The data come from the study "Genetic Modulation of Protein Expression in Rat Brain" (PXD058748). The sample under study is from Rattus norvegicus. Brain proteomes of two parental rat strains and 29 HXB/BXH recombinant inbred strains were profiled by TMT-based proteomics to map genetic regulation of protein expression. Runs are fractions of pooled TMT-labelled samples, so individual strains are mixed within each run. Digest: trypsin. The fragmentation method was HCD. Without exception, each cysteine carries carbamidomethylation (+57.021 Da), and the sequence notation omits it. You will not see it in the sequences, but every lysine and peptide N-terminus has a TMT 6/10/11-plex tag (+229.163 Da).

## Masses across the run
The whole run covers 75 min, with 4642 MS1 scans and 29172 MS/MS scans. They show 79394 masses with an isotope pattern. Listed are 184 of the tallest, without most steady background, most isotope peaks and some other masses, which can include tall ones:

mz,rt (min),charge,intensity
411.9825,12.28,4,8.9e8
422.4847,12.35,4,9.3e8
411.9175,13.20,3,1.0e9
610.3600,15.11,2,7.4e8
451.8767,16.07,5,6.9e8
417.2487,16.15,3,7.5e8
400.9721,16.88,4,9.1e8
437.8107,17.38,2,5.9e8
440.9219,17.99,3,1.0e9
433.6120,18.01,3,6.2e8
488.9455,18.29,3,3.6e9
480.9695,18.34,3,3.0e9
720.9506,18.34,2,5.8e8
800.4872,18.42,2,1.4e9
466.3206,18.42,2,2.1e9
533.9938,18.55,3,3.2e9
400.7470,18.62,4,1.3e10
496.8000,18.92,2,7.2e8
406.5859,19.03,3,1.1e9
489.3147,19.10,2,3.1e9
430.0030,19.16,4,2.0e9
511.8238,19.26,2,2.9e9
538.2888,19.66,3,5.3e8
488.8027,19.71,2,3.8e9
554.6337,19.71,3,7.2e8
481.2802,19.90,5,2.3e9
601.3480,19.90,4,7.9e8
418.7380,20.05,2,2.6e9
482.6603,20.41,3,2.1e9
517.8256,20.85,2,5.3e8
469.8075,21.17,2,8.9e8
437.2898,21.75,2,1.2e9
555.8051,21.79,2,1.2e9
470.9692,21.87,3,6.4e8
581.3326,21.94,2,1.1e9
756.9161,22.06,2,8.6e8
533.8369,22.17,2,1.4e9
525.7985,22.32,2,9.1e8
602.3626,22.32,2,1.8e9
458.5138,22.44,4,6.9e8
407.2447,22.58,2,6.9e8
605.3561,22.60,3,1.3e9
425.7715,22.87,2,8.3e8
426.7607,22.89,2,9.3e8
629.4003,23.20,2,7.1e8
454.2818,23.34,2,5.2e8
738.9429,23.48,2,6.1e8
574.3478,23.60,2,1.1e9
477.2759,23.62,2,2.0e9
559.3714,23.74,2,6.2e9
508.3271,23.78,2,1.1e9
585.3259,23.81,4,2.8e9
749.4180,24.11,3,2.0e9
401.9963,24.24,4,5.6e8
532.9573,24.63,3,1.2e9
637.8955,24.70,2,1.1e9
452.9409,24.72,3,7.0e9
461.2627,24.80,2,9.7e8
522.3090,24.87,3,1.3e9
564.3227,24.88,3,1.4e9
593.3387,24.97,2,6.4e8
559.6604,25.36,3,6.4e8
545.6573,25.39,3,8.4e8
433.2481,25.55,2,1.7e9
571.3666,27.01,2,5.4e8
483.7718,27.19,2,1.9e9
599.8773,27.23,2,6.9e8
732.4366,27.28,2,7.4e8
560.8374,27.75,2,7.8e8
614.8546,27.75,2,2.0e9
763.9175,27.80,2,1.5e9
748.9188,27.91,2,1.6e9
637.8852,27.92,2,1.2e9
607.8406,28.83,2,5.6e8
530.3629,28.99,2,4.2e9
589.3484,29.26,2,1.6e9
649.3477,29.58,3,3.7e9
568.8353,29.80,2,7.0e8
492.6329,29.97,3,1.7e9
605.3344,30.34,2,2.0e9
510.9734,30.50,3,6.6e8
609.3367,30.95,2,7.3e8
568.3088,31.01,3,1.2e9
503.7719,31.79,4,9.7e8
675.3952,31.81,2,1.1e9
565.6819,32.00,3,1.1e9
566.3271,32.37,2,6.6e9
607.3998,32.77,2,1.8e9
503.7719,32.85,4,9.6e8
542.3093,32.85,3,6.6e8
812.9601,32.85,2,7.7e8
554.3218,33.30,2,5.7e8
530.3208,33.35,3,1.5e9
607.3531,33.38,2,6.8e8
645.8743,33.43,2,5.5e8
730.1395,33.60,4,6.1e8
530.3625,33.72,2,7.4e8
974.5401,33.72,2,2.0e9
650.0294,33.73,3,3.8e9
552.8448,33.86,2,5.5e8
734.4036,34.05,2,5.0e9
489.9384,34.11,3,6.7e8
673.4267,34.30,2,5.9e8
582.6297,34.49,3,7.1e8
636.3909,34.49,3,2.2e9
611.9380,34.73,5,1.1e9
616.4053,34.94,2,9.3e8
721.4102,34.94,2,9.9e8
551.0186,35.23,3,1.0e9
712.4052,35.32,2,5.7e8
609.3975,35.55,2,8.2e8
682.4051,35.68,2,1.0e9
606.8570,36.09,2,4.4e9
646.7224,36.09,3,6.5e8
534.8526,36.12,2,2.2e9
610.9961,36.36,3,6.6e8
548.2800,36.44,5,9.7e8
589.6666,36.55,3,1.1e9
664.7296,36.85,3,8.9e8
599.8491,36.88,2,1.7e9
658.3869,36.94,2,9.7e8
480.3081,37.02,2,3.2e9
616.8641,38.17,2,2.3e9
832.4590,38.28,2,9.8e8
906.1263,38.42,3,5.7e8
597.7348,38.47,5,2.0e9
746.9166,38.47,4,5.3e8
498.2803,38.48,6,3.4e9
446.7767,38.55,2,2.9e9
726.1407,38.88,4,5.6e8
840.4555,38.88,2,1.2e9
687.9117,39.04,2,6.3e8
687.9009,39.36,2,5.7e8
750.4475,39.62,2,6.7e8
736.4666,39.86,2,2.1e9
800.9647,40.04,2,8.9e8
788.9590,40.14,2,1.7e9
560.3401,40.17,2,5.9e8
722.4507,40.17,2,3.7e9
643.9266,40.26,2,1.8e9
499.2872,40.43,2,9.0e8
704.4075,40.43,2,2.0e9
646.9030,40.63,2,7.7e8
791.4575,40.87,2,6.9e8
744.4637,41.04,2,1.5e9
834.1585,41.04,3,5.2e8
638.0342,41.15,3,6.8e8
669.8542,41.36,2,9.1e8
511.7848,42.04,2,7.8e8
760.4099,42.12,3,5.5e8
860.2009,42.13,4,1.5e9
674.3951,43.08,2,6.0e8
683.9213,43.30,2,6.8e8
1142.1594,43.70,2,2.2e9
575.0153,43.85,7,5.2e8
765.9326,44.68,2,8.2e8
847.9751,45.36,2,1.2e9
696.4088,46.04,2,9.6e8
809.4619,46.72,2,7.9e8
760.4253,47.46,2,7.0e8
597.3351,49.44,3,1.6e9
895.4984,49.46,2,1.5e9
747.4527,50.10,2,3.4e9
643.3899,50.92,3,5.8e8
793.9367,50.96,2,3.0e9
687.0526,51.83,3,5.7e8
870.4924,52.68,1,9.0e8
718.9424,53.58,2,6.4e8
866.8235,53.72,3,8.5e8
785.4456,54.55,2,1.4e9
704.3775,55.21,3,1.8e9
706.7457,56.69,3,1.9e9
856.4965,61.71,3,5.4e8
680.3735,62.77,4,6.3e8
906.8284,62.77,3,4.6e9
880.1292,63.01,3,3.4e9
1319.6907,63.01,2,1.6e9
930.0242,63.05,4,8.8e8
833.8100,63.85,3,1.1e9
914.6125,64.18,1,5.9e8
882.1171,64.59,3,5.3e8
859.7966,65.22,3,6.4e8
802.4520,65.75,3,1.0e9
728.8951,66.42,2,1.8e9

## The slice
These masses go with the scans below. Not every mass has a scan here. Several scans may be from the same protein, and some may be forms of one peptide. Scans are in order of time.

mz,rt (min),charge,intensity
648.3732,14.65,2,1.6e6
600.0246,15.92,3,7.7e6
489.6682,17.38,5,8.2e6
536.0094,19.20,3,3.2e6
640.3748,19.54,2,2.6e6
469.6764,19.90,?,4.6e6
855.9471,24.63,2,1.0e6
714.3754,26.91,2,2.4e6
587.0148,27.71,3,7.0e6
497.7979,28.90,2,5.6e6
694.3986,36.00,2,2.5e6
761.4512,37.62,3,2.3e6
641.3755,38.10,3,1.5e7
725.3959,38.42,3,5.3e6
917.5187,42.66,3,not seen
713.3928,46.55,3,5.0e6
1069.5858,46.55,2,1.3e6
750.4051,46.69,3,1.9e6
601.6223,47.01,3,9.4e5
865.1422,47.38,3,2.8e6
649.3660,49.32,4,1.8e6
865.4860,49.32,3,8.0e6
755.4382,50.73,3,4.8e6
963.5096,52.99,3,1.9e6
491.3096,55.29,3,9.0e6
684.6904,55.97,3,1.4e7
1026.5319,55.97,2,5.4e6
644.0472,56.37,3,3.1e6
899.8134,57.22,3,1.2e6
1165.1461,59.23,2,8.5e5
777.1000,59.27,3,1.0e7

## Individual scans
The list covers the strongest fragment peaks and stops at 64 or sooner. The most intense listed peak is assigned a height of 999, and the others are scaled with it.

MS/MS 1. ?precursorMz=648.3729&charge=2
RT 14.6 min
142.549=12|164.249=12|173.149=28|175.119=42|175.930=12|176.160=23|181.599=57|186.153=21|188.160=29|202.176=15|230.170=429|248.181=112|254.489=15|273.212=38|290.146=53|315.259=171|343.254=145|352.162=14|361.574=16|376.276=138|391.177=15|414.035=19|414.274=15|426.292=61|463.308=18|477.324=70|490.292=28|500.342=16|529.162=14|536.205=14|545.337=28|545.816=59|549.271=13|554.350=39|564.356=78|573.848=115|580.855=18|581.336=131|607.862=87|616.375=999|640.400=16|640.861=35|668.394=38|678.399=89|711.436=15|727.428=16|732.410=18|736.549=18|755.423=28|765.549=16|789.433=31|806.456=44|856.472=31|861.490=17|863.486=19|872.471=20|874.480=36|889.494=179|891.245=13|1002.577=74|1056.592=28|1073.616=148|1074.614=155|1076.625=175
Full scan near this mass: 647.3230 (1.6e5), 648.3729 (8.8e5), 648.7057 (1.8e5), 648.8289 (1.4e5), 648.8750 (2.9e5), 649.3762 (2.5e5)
Top hit: LM[Oxidation]QNSTK (99%)
Annotated peaks:
* 230.170 = tag ion
* 315.259 = a1+
* 343.254 = b1+
* 376.276 = y1+
* 426.292 = b2-CH4SO+
* 477.324 = y2+
* 490.292 = b2+
* 554.350 = b3-CH4SO+
* 564.356 = y3+
* 616.375 = parent-CH4SO++
* 668.394 = b4-CH4SO+
* 678.399 = y4+
* 755.423 = b5-CH4SO+
* 789.433 = y5-NH3+
* 806.456 = y5+
* 856.472 = b6-CH4SO+
* 889.494 = y6-CH4SO+

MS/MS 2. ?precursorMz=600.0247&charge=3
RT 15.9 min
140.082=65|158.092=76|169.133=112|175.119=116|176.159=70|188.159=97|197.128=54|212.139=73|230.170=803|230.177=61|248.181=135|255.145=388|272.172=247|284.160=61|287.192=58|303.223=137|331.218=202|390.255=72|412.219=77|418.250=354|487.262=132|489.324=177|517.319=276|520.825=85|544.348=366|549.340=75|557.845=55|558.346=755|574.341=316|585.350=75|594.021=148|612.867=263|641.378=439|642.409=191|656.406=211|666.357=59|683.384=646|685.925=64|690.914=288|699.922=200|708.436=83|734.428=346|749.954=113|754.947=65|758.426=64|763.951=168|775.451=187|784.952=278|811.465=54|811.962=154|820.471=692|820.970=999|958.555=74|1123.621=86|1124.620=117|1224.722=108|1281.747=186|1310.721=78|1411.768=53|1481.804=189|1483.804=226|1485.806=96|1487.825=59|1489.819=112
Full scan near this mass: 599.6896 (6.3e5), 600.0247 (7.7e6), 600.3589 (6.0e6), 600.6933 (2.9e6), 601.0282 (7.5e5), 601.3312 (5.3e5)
Top hit: TSVGPSKPVSQPR (99%)
Annotated peaks:
* 158.092 = y1-NH3+
* 169.133 = PV-CO internal
* 175.119 = y1+
* 197.128 = PV internal
* 230.170 = tag ion
* 255.145 = y2-NH3+
* 272.172 = y2+
* 284.160 = PVS internal
* 303.223 = a1+
* 331.218 = b1+
* 390.255 = a2+
* 412.219 = PVSQ internal
* 418.250 = b2+
* 487.262 = y4+
* 489.324 = a3+
* 517.319 = b3+
* 520.825 = y7++
* 549.340 = b7-H2O++
* 558.346 = b7++
* 574.341 = b4+
* 594.021 = parent-H2O+++
* 612.867 = y9++
* 641.378 = y10++
* 656.406 = b9++
* 666.357 = y6-NH3+
* 683.384 = y6+
* 690.914 = y11++
* 699.922 = b10++
* 734.428 = y12++
* 754.947 = b11-H2O++
* 758.426 = b6+
* 763.951 = b11++
* 1224.722 = y9+
* 1281.747 = y10+

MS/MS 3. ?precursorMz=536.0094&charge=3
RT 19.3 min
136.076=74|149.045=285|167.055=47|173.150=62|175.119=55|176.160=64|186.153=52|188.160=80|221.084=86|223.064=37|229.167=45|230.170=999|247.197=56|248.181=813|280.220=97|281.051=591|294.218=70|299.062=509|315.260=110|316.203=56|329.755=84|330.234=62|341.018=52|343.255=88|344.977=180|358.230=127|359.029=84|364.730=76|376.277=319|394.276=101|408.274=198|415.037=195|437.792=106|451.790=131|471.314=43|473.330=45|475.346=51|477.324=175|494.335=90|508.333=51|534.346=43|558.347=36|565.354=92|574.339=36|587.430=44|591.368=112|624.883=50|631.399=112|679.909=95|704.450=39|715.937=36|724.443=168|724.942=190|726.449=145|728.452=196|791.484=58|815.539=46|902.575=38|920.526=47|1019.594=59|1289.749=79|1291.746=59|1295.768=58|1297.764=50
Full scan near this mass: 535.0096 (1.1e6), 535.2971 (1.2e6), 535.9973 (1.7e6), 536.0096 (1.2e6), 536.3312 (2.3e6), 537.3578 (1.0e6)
Top hit: KVESLNTK (99%)
Annotated peaks:
* 230.170 = tag ion
* 294.218 = b1++
* 376.277 = y1+
* 408.274 = b3++
* 451.790 = b4++
* 477.324 = y2+
* 508.333 = b5++
* 565.354 = b6++
* 574.339 = y3-NH3+
* 587.430 = b1+
* 591.368 = y3+
* 704.450 = y4+
* 791.484 = y5+
* 815.539 = b3+
* 902.575 = b4+
* 920.526 = y6+
* 1019.594 = y7+

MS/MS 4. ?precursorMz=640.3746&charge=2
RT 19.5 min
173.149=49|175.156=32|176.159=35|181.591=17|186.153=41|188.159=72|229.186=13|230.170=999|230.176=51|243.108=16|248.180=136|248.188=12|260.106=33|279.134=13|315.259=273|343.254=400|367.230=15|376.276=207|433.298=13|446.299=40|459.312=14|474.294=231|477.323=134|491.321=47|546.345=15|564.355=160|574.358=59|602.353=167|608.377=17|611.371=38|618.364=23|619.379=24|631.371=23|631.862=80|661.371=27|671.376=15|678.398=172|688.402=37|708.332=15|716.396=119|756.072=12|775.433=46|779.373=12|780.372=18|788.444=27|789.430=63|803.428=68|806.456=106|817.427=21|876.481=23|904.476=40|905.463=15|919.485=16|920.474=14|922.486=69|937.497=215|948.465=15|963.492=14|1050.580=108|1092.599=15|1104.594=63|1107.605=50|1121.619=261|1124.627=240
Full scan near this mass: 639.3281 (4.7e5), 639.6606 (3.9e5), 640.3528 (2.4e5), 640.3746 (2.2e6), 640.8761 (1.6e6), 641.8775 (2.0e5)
Relative to scan 1, this peptide measures about 16.00 Da lighter. The peaks in common include scan 1's b1+, y1+, y2+, y3+, y4+ and y5+. Moved by the same mass: that scan's b2+ to 474.294.
Top hit: LMQNSTK (99%)
Annotated peaks:
* 230.170 = tag ion
* 243.108 = QN internal
* 260.106 = MQ internal
* 315.259 = a1+
* 343.254 = b1+
* 376.276 = y1+
* 446.299 = a2+
* 459.312 = y2-H2O+
* 474.294 = b2+
* 477.323 = y2+
* 546.345 = y3-H2O+
* 564.355 = y3+
* 574.358 = a3+
* 602.353 = b3+
* 631.371 = parent-H2O++
* 631.862 = parent-NH3++
* 661.371 = y4-NH3+
* 678.398 = y4+
* 688.402 = a4+
* 716.396 = b4+
* 775.433 = a5+
* 788.444 = y5-H2O+
* 789.430 = y5-NH3+
* 803.428 = b5+
* 806.456 = y5+
* 876.481 = a6+
* 904.476 = b6+
* 919.485 = y6-H2O+
* 920.474 = y6-NH3+
* 937.497 = y6+

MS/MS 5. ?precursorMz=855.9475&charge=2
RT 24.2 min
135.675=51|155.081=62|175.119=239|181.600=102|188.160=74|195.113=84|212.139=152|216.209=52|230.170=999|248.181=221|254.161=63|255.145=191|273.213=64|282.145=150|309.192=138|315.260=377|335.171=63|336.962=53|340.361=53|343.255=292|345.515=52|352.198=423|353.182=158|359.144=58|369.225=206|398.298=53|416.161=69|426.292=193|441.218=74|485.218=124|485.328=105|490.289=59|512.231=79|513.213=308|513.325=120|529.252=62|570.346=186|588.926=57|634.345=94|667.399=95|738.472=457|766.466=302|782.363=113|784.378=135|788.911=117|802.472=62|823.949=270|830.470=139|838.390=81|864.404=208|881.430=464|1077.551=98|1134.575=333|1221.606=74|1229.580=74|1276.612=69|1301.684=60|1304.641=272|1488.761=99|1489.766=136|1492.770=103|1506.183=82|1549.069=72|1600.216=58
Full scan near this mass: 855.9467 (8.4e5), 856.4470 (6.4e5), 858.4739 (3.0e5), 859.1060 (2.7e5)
Top hit: LM[Oxidation]SGPVPPSACPPR (99%)
Annotated peaks:
* 175.119 = y1+
* 230.170 = tag ion
* 254.161 = y2-H2O+
* 255.145 = y2-NH3+
* 282.145 = PPS internal
* 315.260 = a1+
* 343.255 = b1+
* 352.198 = y3-NH3+
* 353.182 = PPSA internal
* 369.225 = y3+
* 416.161 = PSAC internal
* 426.292 = b2-CH4SO+
* 441.218 = y8++
* 490.289 = b2+
* 512.231 = y4-NH3+
* 513.213 = PPSAC internal
* 513.325 = b3-CH4SO+
* 529.252 = y4+
* 570.346 = b4-CH4SO+
* 634.345 = b4+
* 667.399 = b5-CH4SO+
* 766.466 = b6-CH4SO+
* 784.378 = y7+
* 802.472 = a6+
* 823.949 = parent-CH4SO++
* 830.470 = b6+
* 864.404 = y8-NH3+
* 881.430 = y8+
* 1077.551 = y10+
* 1134.575 = y11+
* 1221.606 = y12+
* 1304.641 = y13-CH4SO+

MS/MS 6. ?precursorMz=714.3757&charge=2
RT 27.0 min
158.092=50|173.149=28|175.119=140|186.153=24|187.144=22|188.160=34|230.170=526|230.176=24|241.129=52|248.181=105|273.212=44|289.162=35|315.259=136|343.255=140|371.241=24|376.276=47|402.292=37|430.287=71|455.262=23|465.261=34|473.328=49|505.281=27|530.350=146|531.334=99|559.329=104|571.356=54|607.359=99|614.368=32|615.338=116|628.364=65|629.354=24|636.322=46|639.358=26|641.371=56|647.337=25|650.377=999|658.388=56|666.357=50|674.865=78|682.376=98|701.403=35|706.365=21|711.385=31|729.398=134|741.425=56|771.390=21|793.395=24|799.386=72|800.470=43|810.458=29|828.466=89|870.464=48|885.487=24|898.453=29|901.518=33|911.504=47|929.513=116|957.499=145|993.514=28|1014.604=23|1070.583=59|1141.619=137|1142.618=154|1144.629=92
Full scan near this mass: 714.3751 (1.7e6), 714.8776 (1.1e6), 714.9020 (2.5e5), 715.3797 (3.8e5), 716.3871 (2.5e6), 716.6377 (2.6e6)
Top hit: LSEM[Oxidation]SVTLM[Oxidation]R (99%)
Annotated peaks:
* 158.092 = y1-NH3+
* 175.119 = y1+
* 230.170 = tag ion
* 315.259 = a1+
* 343.255 = b1+
* 371.241 = y3-CH4SO+
* 402.292 = a2+
* 430.287 = b2+
* 531.334 = a3+
* 559.329 = b3+
* 571.356 = y5-CH4SO+
* 658.388 = y6-CH4SO+
* 682.376 = parent-CH4SO++
* 706.365 = b4+
* 729.398 = b5-CH4SO+
* 793.395 = b5+
* 828.466 = b6-CH4SO+
* 929.513 = b7-CH4SO+
* 993.514 = b7+

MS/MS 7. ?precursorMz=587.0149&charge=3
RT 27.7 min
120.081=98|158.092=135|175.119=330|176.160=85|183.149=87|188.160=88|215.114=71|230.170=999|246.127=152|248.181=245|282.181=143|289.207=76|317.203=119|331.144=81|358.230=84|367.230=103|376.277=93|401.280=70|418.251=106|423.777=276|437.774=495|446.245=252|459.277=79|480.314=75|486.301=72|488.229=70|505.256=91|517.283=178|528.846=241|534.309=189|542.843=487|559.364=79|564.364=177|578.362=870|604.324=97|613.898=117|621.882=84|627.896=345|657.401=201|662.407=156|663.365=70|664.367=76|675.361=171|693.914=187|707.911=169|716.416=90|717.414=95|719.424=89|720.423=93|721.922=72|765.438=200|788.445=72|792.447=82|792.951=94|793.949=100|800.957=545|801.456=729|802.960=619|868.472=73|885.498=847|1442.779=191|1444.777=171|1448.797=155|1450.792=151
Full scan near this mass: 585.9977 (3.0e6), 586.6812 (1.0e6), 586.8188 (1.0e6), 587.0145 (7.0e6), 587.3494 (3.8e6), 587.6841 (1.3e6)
Top hit: SEAKPLAVCLGR (99%)
Annotated peaks:
* 158.092 = y1-NH3+
* 175.119 = y1+
* 215.114 = y2-NH3+
* 230.170 = tag ion
* 282.181 = PLA internal
* 289.207 = a1+
* 317.203 = b1+
* 331.144 = AVC internal
* 418.251 = a2+
* 437.774 = b4++
* 446.245 = b2+
* 486.301 = b5++
* 488.229 = y4-NH3+
* 505.256 = y4+
* 517.283 = b3+
* 542.843 = b6++
* 578.362 = b7++
* 604.324 = y5+
* 621.882 = y9++
* 627.896 = b8++
* 657.401 = y10++
* 675.361 = y6+
* 707.911 = b9++
* 721.922 = y11++
* 788.445 = y7+
* 868.472 = y8-NH3+
* 885.498 = y8+

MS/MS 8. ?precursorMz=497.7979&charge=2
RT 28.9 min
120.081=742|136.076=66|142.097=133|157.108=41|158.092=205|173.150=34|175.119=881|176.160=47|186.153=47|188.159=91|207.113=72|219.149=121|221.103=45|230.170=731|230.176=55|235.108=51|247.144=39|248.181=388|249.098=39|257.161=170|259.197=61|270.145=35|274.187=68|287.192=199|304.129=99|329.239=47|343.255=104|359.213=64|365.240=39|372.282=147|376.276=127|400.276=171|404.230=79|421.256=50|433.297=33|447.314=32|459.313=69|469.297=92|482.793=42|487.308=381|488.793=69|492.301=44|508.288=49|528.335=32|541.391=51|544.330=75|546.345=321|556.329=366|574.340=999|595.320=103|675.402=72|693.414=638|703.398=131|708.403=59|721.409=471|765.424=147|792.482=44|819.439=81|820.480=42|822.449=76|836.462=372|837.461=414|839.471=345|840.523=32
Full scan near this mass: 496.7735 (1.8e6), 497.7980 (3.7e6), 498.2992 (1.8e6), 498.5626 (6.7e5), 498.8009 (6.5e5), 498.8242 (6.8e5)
Top hit: GLSSFVR (99%)
Annotated peaks:
* 120.081 = immonium F
* 157.108 = y1-H2O+
* 158.092 = y1-NH3+
* 175.119 = y1+
* 207.113 = SF-CO internal
* 219.149 = FV-CO internal
* 230.170 = tag ion
* 235.108 = SF internal
* 247.144 = FV internal
* 257.161 = y2-NH3+
* 259.197 = a1+
* 274.187 = y2+
* 287.192 = b1+
* 372.282 = a2+
* 400.276 = b2+
* 404.230 = y3-NH3+
* 421.256 = y3+
* 459.313 = a3+
* 469.297 = b3-H2O+
* 487.308 = b3+
* 488.793 = parent-H2O++
* 508.288 = y4+
* 546.345 = a4+
* 556.329 = b4-H2O+
* 574.340 = b4+
* 595.320 = y5+
* 693.414 = a5+
* 703.398 = b5-H2O+
* 708.403 = y6+
* 721.409 = b5+
* 792.482 = a6+
* 820.480 = b6+

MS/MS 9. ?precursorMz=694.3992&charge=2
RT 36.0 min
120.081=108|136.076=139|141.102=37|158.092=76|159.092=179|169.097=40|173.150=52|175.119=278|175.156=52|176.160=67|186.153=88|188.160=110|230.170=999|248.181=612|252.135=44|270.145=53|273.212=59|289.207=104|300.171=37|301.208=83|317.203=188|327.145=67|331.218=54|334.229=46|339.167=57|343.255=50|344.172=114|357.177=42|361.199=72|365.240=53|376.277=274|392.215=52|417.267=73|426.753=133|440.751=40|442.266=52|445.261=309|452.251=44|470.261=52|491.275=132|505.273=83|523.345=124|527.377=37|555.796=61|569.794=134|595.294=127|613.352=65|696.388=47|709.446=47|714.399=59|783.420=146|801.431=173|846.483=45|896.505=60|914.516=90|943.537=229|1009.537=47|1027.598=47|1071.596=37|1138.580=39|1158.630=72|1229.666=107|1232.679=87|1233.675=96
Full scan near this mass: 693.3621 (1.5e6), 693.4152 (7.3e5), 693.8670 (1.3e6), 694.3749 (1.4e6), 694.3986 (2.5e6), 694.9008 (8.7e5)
Top hit: SQPATSLLWR (99%)
Annotated peaks:
* 158.092 = y1-NH3+
* 159.092 = immonium W
* 175.119 = y1+
* 230.170 = tag ion
* 252.135 = PAT-H2O internal
* 270.145 = PAT internal
* 289.207 = a1+
* 317.203 = b1+
* 344.172 = y2-NH3+
* 357.177 = PATS internal
* 361.199 = y2+
* 417.267 = a2+
* 445.261 = b2+
* 470.261 = PATSL internal
* 613.352 = b4+
* 696.388 = b5-H2O+
* 714.399 = b5+
* 783.420 = b6-H2O+
* 801.431 = b6+
* 846.483 = y7+
* 896.505 = b7-H2O+
* 914.516 = b7+
* 943.537 = y8+
* 1027.598 = b8+
* 1071.596 = y9+

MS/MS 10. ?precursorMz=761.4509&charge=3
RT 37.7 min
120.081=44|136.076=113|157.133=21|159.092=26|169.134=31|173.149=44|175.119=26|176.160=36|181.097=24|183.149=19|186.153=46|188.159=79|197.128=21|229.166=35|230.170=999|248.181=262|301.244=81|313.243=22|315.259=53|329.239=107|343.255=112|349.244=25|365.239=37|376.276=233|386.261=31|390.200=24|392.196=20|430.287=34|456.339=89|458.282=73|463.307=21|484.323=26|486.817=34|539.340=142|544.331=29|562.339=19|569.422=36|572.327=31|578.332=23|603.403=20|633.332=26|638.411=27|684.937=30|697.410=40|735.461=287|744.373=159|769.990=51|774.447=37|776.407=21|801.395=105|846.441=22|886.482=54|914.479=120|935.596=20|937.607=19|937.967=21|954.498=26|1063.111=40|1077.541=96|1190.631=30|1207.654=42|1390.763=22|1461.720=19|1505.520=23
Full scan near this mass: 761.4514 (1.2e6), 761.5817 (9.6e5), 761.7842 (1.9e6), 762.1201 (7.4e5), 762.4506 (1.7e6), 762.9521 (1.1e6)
Top hit: VENGDGIYLKPVYK (99%)
Annotated peaks:
* 136.076 = immonium Y
* 169.134 = PV-CO internal
* 197.128 = PV internal
* 230.170 = tag ion
* 301.244 = a1+
* 329.239 = b1+
* 376.276 = y1+
* 430.287 = a2+
* 458.282 = b2+
* 539.340 = y2+
* 544.331 = a3+
* 572.327 = b3+
* 603.403 = y6++
* 638.411 = y3+
* 684.937 = y7++
* 735.461 = y4+
* 744.373 = b5+
* 769.990 = y9++
* 774.447 = b10++
* 801.395 = b6+
* 886.482 = a7+
* 914.479 = b7+
* 1077.541 = b8+
* 1190.631 = b9+

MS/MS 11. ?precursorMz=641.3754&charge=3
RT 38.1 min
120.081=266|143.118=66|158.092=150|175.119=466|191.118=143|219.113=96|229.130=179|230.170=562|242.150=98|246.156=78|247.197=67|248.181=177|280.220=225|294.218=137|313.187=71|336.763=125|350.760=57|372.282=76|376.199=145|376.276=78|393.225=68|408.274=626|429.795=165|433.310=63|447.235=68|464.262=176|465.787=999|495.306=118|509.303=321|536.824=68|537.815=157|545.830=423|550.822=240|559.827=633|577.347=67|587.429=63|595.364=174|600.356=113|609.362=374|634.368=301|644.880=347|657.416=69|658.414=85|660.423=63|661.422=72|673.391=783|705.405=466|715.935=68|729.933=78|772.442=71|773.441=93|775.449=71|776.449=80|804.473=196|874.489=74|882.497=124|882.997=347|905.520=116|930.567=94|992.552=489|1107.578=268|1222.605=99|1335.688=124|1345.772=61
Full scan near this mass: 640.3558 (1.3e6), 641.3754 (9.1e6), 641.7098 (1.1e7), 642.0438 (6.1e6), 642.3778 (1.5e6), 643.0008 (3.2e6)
Top hit: KLDDSTVAGIAFAR (99%)
Annotated peaks:
* 120.081 = immonium F
* 158.092 = y1-NH3+
* 175.119 = y1+
* 191.118 = AF-CO internal
* 219.113 = AF internal
* 229.130 = y2-NH3+
* 230.170 = tag ion
* 242.150 = AGI internal
* 246.156 = y2+
* 294.218 = b1++
* 313.187 = AGIA internal
* 350.760 = b2++
* 376.199 = y3-NH3+
* 393.225 = y3+
* 408.274 = b3++
* 447.235 = y4-NH3+
* 464.262 = y4+
* 465.787 = b4++
* 509.303 = b5++
* 550.822 = b6-H2O++
* 559.827 = b6++
* 577.347 = y5+
* 587.429 = b1+
* 600.356 = b7-H2O++
* 609.362 = b7++
* 634.368 = y6+
* 644.880 = b8++
* 673.391 = b9++
* 705.405 = y7+
* 729.933 = b10++
* 804.473 = y8+
* 905.520 = y9+
* 930.567 = b4+
* 992.552 = y10+
* 1107.578 = y11+
* 1222.605 = y12+
* 1335.688 = y13+
* 1345.772 = b9+

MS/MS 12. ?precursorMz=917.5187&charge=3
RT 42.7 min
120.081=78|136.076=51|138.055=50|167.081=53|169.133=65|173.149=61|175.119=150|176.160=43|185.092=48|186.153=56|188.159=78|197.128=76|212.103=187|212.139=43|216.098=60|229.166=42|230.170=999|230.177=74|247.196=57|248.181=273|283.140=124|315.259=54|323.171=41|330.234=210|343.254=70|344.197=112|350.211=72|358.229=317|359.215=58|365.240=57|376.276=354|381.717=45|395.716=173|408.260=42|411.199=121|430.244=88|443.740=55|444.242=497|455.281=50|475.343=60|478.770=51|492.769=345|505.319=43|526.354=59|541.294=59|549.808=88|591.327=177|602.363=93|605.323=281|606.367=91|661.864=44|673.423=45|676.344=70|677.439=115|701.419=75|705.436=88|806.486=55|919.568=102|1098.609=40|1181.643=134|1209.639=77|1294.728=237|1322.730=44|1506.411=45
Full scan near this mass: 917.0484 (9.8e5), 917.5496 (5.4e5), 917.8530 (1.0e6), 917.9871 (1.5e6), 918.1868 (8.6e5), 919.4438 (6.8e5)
Top hit: RFCPPPPQIPNAQVIETTVK (99%)
Annotated peaks:
* 120.081 = immonium F
* 230.170 = tag ion
* 283.140 = PNA internal
* 323.171 = PPQ internal
* 376.276 = y1+
* 395.716 = b4++
* 411.199 = PNAQ internal
* 444.242 = b5++
* 475.343 = y2+
* 492.769 = b6++
* 541.294 = b7++
* 605.323 = b8++
* 661.864 = b9++
* 676.344 = b3-NH3+
* 677.439 = y4+
* 806.486 = y5+
* 919.568 = y6+
* 1181.643 = a8+
* 1209.639 = b8+
* 1294.728 = a9+
* 1322.730 = b9+

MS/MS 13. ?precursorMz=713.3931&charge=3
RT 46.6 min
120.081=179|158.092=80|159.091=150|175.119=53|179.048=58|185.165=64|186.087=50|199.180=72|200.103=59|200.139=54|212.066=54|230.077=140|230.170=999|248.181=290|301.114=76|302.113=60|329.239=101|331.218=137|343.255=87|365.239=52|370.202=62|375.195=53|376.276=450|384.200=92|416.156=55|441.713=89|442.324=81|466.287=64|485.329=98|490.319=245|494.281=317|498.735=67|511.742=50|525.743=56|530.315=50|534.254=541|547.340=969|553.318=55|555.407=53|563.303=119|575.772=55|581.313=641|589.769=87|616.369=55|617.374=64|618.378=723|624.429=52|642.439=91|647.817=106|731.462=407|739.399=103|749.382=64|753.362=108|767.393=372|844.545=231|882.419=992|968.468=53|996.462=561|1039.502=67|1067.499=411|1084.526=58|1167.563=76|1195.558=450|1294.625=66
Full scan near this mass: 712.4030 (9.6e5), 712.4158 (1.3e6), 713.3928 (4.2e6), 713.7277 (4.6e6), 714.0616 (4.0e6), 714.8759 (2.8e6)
Top hit: TYSWDNAQVILAGNK (99%)
Annotated peaks:
* 158.092 = NA-CO internal
* 159.091 = immonium W
* 186.087 = NA internal
* 200.103 = AQ internal
* 230.077 = DN internal
* 230.170 = tag ion
* 301.114 = DNA internal
* 302.113 = WD internal
* 331.218 = b1+
* 376.276 = y1+
* 416.156 = WDN internal
* 466.287 = a2+
* 490.319 = y2+
* 494.281 = b2+
* 530.315 = y3-NH3+
* 547.340 = y3+
* 553.318 = a3+
* 563.303 = b3-H2O+
* 581.313 = b3+
* 618.378 = y4+
* 731.462 = y5+
* 739.399 = a4+
* 749.382 = b4-H2O+
* 767.393 = b4+
* 844.545 = y6+
* 882.419 = b5+
* 968.468 = a6+
* 996.462 = b6+
* 1039.502 = a7+
* 1067.499 = b7+
* 1167.563 = a8+
* 1195.558 = b8+
* 1294.625 = b9+

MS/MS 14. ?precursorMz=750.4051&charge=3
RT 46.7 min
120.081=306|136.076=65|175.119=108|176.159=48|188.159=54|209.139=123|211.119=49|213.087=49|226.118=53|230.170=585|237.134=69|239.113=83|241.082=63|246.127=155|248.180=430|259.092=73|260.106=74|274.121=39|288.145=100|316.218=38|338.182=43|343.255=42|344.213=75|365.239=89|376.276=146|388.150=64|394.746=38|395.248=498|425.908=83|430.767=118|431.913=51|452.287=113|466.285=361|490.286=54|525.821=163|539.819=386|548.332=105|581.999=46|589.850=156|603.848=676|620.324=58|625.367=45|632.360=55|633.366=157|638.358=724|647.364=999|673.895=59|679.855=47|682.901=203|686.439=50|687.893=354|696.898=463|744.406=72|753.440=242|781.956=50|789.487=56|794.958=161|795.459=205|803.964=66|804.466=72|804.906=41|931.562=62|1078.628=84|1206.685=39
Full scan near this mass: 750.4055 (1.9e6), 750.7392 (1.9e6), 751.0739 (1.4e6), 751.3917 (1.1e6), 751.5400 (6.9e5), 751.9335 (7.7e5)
Top hit: SKDAAFQSVLTHVCLD (99%)
Annotated peaks:
* 120.081 = immonium F
* 209.139 = HV-CO internal
* 211.119 = TH-CO internal
* 230.170 = tag ion
* 237.134 = HV internal
* 239.113 = TH internal
* 246.127 = CL-CO internal
* 260.106 = VC internal
* 274.121 = CL internal
* 338.182 = THV internal
* 395.248 = b3++
* 430.767 = b4++
* 466.285 = b5++
* 539.819 = b6++
* 603.848 = b7++
* 638.358 = b8-H2O++
* 647.364 = b8++
* 687.893 = b9-H2O++
* 696.898 = b9++
* 744.406 = parent-H2O+++
* 753.440 = b10++
* 789.487 = b3+
* 794.958 = b11-H2O++
* 795.459 = b11-H2O++ M+1
* 803.964 = b11++
* 804.466 = b11++ M+1
* 931.562 = b5+
* 1078.628 = b6+
* 1206.685 = b7+

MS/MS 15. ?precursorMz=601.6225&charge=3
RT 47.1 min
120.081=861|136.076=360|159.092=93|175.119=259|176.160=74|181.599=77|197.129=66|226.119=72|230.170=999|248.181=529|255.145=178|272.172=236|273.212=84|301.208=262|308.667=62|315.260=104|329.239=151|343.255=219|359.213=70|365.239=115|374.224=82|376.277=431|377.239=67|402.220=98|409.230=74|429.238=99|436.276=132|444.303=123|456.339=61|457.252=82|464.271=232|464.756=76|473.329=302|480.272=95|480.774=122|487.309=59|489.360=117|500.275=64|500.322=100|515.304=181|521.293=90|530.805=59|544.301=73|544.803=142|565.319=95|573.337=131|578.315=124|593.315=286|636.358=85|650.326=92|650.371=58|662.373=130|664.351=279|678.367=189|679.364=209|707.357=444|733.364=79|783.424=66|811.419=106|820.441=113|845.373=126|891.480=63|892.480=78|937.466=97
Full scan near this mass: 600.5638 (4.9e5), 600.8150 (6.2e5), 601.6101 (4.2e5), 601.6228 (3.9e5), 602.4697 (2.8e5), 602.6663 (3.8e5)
Top hit: FSEAFFCFEHPR (99%)
Annotated peaks:
* 120.081 = immonium F
* 175.119 = y1+
* 230.170 = tag ion
* 255.145 = y2-NH3+
* 272.172 = y2+
* 377.239 = b1+
* 409.230 = y3+
* 436.276 = a2+
* 464.271 = b2+
* 565.319 = a3+
* 593.315 = b3+
* 636.358 = a4+
* 664.351 = b4+
* 783.424 = a5+
* 811.419 = b5+
* 845.373 = y6+

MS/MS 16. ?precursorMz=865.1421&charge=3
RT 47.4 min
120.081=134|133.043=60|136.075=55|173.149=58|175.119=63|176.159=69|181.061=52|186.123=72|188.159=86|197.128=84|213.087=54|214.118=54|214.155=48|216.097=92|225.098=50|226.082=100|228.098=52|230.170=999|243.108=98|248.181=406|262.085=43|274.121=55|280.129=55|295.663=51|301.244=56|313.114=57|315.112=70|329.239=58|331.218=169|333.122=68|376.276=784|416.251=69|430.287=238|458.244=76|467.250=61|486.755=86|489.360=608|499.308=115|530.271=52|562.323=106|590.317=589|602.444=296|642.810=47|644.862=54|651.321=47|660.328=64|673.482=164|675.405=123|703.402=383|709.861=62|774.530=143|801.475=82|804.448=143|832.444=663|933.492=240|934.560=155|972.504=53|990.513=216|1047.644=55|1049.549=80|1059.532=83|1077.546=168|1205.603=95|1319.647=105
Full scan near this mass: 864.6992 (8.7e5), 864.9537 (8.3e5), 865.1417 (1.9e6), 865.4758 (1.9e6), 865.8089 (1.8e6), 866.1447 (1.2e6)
Top hit: TVCLETGSQNVQLCTAILK (99%)
Annotated peaks:
* 133.043 = immonium C(cam)
* 186.123 = NV-CO internal
* 214.118 = NV internal
* 216.097 = SQ internal
* 230.170 = tag ion
* 243.108 = QN internal
* 262.085 = CT internal
* 274.121 = CL internal
* 315.112 = CTA-H2O internal
* 331.218 = b1+
* 333.122 = CTA internal
* 376.276 = y1+
* 430.287 = b2+
* 489.360 = y2+
* 562.323 = a3+
* 590.317 = b3+
* 602.444 = y3+
* 673.482 = y4+
* 675.405 = a4+
* 703.402 = b4+
* 774.530 = y5+
* 804.448 = a5+
* 832.444 = b5+
* 933.492 = b6+
* 934.560 = y6+
* 972.504 = b7-H2O+
* 990.513 = b7+
* 1047.644 = y7+
* 1049.549 = a8+
* 1059.532 = b8-H2O+
* 1077.546 = b8+
* 1205.603 = b9+
* 1319.647 = b10+

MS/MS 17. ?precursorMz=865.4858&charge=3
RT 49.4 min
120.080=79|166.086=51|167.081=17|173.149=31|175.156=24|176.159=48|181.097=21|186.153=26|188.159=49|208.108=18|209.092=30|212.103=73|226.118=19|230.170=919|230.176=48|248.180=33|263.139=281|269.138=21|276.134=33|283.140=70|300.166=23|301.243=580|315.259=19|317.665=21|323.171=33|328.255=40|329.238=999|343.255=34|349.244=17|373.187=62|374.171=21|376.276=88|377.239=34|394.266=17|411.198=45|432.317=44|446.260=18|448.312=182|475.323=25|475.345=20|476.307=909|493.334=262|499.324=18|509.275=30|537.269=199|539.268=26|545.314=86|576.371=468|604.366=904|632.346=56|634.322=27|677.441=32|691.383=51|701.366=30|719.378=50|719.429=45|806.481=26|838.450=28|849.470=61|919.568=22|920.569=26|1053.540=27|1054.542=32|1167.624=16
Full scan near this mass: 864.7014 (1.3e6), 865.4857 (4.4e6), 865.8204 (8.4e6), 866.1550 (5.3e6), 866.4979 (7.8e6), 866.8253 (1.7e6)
Against scan 12, this peptide measures about 156.10 Da lighter. Recurring here: that scan's y1+, y2+, y4+, y5+ and y6+. Shifted by that mass: that scan's b8+ to 1053.540 (b7+ here).
Top hit: FCPPPPQIPNAQVIETTVK (90%)
Annotated peaks:
* 120.080 = immonium F
* 230.170 = tag ion
* 349.244 = a1+
* 376.276 = y1+
* 377.239 = b1+
* 475.345 = y2+
* 509.275 = a2+
* 537.269 = b2+
* 634.322 = b3+
* 677.441 = y4+
* 806.481 = y5+
* 919.568 = y6+
* 1053.540 = b7+
* 1054.542 = b7+ M+1

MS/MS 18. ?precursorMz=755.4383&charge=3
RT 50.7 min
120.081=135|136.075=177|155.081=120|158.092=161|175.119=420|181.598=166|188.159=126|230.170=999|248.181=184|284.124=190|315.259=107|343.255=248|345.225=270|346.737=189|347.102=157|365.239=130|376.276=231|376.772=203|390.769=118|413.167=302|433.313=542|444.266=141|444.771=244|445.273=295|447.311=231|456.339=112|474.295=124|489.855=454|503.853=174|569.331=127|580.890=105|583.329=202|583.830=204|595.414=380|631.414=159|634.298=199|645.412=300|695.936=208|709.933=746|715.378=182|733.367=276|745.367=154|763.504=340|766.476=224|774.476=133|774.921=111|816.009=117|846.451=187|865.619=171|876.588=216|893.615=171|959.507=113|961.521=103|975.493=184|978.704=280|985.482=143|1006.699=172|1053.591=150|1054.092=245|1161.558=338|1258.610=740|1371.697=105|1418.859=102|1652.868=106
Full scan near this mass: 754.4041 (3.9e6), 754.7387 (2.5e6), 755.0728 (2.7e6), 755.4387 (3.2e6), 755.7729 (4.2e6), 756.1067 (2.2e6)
Top hit: ILRPALLPGEEIVCEGLR (99%)
Annotated peaks:
* 155.081 = PG internal
* 158.092 = y1-NH3+
* 175.119 = y1+
* 230.170 = tag ion
* 284.124 = PGE internal
* 315.259 = a1+
* 343.255 = b1+
* 345.225 = y3+
* 346.737 = b4-NH3++
* 347.102 = CEG internal
* 390.769 = b5++
* 413.167 = PGEE internal
* 447.311 = b6++
* 456.339 = b2+
* 503.853 = b7++
* 580.890 = b9++
* 595.414 = b3-NH3+
* 634.298 = y5+
* 645.412 = b10++
* 709.933 = b11++
* 733.367 = y6+
* 763.504 = b5-NH3+
* 766.476 = b12++
* 816.009 = b13++
* 846.451 = y7+
* 865.619 = a6+
* 876.588 = b6-NH3+
* 893.615 = b6+
* 975.493 = y8+
* 978.704 = a7+
* 1006.699 = b7+
* 1161.558 = y10+
* 1258.610 = y11+
* 1371.697 = y12+
* 1418.859 = b11+
* 1652.868 = y15+

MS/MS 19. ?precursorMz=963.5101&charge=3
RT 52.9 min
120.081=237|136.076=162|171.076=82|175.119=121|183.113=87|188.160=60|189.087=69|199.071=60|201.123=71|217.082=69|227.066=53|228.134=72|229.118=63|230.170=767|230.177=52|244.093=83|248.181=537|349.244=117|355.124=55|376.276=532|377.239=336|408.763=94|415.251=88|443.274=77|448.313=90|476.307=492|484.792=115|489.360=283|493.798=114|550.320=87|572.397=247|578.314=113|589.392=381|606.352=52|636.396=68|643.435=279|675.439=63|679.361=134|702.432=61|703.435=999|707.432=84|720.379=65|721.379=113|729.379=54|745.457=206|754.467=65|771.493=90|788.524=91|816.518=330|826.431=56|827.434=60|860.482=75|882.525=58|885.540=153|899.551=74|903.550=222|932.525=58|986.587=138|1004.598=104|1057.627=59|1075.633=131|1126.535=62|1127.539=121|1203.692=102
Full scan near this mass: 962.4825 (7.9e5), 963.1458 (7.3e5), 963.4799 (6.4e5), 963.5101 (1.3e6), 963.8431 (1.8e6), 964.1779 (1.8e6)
Top hit: FVLNLSTAQVEYSEDQQAM[Oxidation]LK (99%)
Annotated peaks:
* 120.081 = immonium F
* 136.076 = immonium Y
* 171.076 = ST-H2O internal
* 183.113 = LS-H2O internal
* 189.087 = ST internal
* 199.071 = SE-H2O internal
* 201.123 = LS internal
* 217.082 = SE internal
* 228.134 = LN internal
* 229.118 = VE internal
* 230.170 = tag ion
* 244.093 = DQ internal
* 349.244 = a1+
* 376.276 = y1+
* 377.239 = b1+
* 448.313 = a2+
* 476.307 = b2+
* 489.360 = y2+
* 572.397 = y3-CH4SO+
* 589.392 = b3+
* 636.396 = y3+
* 643.435 = y4-CH4SO+
* 675.439 = a4+
* 703.435 = b4+
* 707.432 = y4+
* 771.493 = y5-CH4SO+
* 788.524 = a5+
* 816.518 = b5+
* 885.540 = b6-H2O+
* 899.551 = y6-CH4SO+
* 903.550 = b6+
* 986.587 = b7-H2O+
* 1004.598 = b7+
* 1057.627 = b8-H2O+
* 1075.633 = b8+
* 1203.692 = b9+

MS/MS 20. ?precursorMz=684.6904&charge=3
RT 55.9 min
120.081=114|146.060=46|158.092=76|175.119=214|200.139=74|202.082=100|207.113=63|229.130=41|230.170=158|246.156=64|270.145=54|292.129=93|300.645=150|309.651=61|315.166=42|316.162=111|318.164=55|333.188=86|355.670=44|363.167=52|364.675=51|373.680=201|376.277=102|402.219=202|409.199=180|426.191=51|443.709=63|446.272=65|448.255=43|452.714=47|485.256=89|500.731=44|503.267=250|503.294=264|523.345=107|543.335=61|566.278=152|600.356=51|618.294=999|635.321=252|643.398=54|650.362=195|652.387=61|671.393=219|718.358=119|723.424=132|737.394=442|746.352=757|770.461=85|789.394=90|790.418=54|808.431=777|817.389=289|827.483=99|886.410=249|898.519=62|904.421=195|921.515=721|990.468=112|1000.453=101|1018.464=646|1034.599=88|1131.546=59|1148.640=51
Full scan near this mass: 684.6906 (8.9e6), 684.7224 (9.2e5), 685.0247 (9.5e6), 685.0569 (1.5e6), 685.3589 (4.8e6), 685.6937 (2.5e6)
Top hit: GDTDQASNILASFGLSAR (99%)
Annotated peaks:
* 120.081 = immonium F
* 158.092 = y1-NH3+
* 175.119 = y1+
* 202.082 = SN internal
* 229.130 = y2-NH3+
* 230.170 = tag ion
* 246.156 = y2+
* 292.129 = SFG internal
* 315.166 = SNI internal
* 316.162 = y3-NH3+
* 333.188 = y3+
* 363.167 = ASFG internal
* 402.219 = b2+
* 446.272 = y4+
* 485.256 = b3-H2O+
* 503.267 = b3+
* 503.294 = y5+
* 618.294 = b4+
* 650.362 = y6+
* 718.358 = a5+
* 737.394 = y7+
* 746.352 = b5+
* 789.394 = a6+
* 790.418 = y8-H2O+
* 808.431 = y8+
* 817.389 = b6+
* 886.410 = b7-H2O+
* 904.421 = b7+
* 921.515 = y9+
* 990.468 = a8+
* 1000.453 = b8-H2O+
* 1018.464 = b8+
* 1034.599 = y10+
* 1131.546 = b9+
* 1148.640 = y11+

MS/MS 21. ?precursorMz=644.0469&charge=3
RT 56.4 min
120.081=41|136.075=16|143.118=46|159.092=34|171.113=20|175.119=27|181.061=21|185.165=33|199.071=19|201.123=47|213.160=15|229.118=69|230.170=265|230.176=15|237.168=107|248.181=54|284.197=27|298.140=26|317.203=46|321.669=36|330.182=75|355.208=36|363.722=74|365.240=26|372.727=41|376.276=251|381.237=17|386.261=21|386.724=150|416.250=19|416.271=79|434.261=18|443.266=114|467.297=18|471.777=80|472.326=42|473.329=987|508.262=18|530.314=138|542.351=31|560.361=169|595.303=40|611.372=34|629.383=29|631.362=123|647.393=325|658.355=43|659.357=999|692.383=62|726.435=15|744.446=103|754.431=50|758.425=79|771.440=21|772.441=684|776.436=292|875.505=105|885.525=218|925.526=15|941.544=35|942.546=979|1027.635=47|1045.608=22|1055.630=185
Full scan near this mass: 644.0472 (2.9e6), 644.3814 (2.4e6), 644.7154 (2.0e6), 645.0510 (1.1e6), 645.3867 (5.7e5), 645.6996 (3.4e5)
Top hit: SVNEILGLVESSPK (99%)
Annotated peaks:
* 143.118 = LG-CO internal
* 171.113 = LG internal
* 185.165 = LV-CO internal
* 201.123 = VE-CO internal
* 213.160 = LV internal
* 229.118 = VE internal
* 230.170 = tag ion
* 237.168 = y2++
* 284.197 = ILG internal
* 317.203 = b1+
* 376.276 = y1+
* 416.271 = b2+
* 473.329 = y2+
* 530.314 = b3+
* 542.351 = y3-H2O+
* 560.361 = y3+
* 629.383 = y4-H2O+
* 631.362 = a4+
* 647.393 = y4+
* 659.357 = b4+
* 744.446 = a5+
* 754.431 = b5-H2O+
* 758.425 = y5-H2O+
* 772.441 = b5+
* 776.436 = y5+
* 875.505 = y6+
* 885.525 = b6+
* 925.526 = b7-NH3+
* 942.546 = b7+
* 1027.635 = a8+
* 1045.608 = y8+
* 1055.630 = b8+

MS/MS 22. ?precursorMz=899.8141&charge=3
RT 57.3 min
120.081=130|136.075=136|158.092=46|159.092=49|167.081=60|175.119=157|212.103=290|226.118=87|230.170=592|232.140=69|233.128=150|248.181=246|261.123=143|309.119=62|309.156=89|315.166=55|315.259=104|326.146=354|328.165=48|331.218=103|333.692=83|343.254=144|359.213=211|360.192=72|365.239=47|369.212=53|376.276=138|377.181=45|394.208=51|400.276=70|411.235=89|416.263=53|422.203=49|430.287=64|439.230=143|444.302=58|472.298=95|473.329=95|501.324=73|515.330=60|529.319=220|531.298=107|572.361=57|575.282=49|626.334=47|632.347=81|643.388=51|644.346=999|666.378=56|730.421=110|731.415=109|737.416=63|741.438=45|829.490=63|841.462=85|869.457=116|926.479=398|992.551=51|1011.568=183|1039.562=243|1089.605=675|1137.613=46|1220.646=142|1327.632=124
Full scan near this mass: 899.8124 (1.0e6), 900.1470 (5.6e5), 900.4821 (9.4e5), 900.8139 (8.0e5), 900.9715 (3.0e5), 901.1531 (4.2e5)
Top hit: IGEDPQGIPNNLMPYVSQVAIGR (99%)
Annotated peaks:
* 136.075 = immonium Y
* 158.092 = y1-NH3+
* 175.119 = y1+
* 212.103 = PN internal
* 226.118 = PQ internal
* 230.170 = tag ion
* 232.140 = y2+
* 233.128 = PY-CO internal
* 261.123 = PY internal
* 315.166 = VSQ internal
* 315.259 = a1+
* 326.146 = PNN internal
* 343.254 = b1+
* 360.192 = PYV internal
* 400.276 = b2+
* 416.263 = y4+
* 439.230 = IPNN internal
* 501.324 = a3+
* 515.330 = y5+
* 529.319 = b3+
* 575.282 = PYVSQ internal
* 626.334 = b4-H2O+
* 643.388 = y6+
* 644.346 = b4+
* 730.421 = y7+
* 829.490 = y8+
* 841.462 = a6+
* 869.457 = b6+
* 926.479 = b7+
* 992.551 = y9+
* 1011.568 = a8+
* 1039.562 = b8+
* 1089.605 = y10+
* 1220.646 = y11+

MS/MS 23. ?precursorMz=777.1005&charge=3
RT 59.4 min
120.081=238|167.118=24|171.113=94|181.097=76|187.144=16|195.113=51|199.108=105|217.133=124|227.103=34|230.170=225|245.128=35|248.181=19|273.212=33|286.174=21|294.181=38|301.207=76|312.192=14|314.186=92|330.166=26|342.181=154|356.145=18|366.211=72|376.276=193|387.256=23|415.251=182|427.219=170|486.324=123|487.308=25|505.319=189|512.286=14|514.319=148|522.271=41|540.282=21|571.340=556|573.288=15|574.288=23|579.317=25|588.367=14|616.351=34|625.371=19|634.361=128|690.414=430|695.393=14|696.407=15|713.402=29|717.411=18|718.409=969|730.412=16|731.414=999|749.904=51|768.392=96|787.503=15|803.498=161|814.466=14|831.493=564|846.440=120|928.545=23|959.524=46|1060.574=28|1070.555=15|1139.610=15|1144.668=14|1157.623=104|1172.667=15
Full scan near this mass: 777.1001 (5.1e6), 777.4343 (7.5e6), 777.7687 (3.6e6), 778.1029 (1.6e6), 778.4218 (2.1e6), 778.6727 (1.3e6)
Top hit: ANVGFLPPFPTLDPEEK (99%)
Annotated peaks:
* 120.081 = immonium F
* 167.118 = PP-CO internal
* 171.113 = PT-CO internal
* 181.097 = PT-H2O internal
* 195.113 = PP internal
* 199.108 = PT internal
* 217.133 = PF-CO internal
* 227.103 = PE internal
* 230.170 = tag ion
* 245.128 = PF internal
* 273.212 = a1+
* 294.181 = PTL-H2O internal
* 301.207 = b1+
* 312.192 = PTL internal
* 330.166 = TLD internal
* 342.181 = PPF internal
* 356.145 = PEE internal
* 366.211 = y4++
* 376.276 = y1+
* 387.256 = a2+
* 415.251 = b2+
* 427.219 = PTLD internal
* 486.324 = a3+
* 487.308 = y2-H2O+
* 505.319 = y2+
* 514.319 = b3+
* 540.282 = PPFPT internal
* 571.340 = b4+
* 579.317 = y8++
* 616.351 = y3-H2O+
* 634.361 = y3+
* 690.414 = a5+
* 713.402 = y4-H2O+
* 718.409 = b5+
* 731.414 = y4+
* 749.904 = y11++
* 803.498 = a6+
* 814.466 = b6-NH3+
* 831.493 = b6+
* 846.440 = y5+
* 928.545 = b7+
* 959.524 = y6+
* 1060.574 = y7+
* 1139.610 = y8-H2O+
* 1144.668 = a9+
* 1157.623 = y8+
* 1172.667 = b9+

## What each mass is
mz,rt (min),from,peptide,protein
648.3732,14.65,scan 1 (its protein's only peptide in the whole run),LM[Oxidation]QNSTK,Atp8a2 (rests on one peptide)
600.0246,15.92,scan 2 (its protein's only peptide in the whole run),TSVGPSKPVSQPR,Spin1 (rests on one peptide)
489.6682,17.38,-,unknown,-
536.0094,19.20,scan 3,KVESLNTK,Akap9
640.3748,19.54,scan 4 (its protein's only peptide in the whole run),LMQNSTK,Atp8a2 (rests on one peptide)
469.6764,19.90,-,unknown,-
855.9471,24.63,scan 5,LM[Oxidation]SGPVPPSACPPR,Elavl4
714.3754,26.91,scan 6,LSEM[Oxidation]SVTLM[Oxidation]R,Kif1a
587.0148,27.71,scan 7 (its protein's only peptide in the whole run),SEAKPLAVCLGR,Yrdc (rests on one peptide)
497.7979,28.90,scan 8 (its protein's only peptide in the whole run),GLSSFVR,Pom121 (rests on one peptide)
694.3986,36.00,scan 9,SQPATSLLWR,Akap9
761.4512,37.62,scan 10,VENGDGIYLKPVYK,Cfh
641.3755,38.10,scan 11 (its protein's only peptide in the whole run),KLDDSTVAGIAFAR,Arfgef3 (rests on one peptide)
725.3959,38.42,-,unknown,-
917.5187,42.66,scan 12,RFCPPPPQIPNAQVIETTVK,Cfh
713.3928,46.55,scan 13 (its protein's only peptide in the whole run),TYSWDNAQVILAGNK,Rab3c (rests on one peptide)
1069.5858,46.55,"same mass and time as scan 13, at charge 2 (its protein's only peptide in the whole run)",TYSWDNAQVILAGNK,Rab3c (rests on one peptide)
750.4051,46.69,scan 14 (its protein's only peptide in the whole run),SKDAAFQSVLTHVCLD,Atad1 (rests on one peptide)
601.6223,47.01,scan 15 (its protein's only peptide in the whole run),FSEAFFCFEHPR,Fam135a (rests on one peptide)
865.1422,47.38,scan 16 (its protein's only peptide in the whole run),TVCLETGSQNVQLCTAILK,Slc10a4 (rests on one peptide)
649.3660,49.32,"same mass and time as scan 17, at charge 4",FCPPPPQIPNAQVIETTVK,Cfh
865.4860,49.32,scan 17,FCPPPPQIPNAQVIETTVK,Cfh
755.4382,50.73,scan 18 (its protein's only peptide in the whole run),ILRPALLPGEEIVCEGLR,Sbf2 (rests on one peptide)
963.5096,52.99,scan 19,FVLNLSTAQVEYSEDQQAM[Oxidation]LK,Kif1a
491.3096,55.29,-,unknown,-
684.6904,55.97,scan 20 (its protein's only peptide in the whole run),GDTDQASNILASFGLSAR,Matr3 (rests on one peptide)
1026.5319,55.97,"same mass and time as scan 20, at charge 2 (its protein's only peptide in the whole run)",GDTDQASNILASFGLSAR,Matr3 (rests on one peptide)
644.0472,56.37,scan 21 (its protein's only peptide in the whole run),SVNEILGLVESSPK,Caap1 (rests on one peptide)
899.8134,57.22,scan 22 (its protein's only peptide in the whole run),IGEDPQGIPNNLMPYVSQVAIGR,Gale (rests on one peptide)
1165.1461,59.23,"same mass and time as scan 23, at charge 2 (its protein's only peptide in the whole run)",ANVGFLPPFPTLDPEEK,Afm (rests on one peptide)
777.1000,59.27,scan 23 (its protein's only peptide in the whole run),ANVGFLPPFPTLDPEEK,Afm (rests on one peptide)

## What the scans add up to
- Scans 3 and 9: 2 peptides of A-kinase anchoring protein 9 (Akap9, A0A0G2K548). These scans cover residues 295-302 and 1716-1725 of its 3847 residues.
- Scans 6 and 19: 2 peptides of Kinesin-like protein KIF1A (Kif1a, F1M4A4). These scans cover residues 1498-1507 and 1634-1654 of its 1707 residues.
- Scans 10, 12 and 17: 3 peptides of Complement factor H (Cfh, Q91YB6). These scans cover residues 215-228 and 808-827 of its 1236 residues.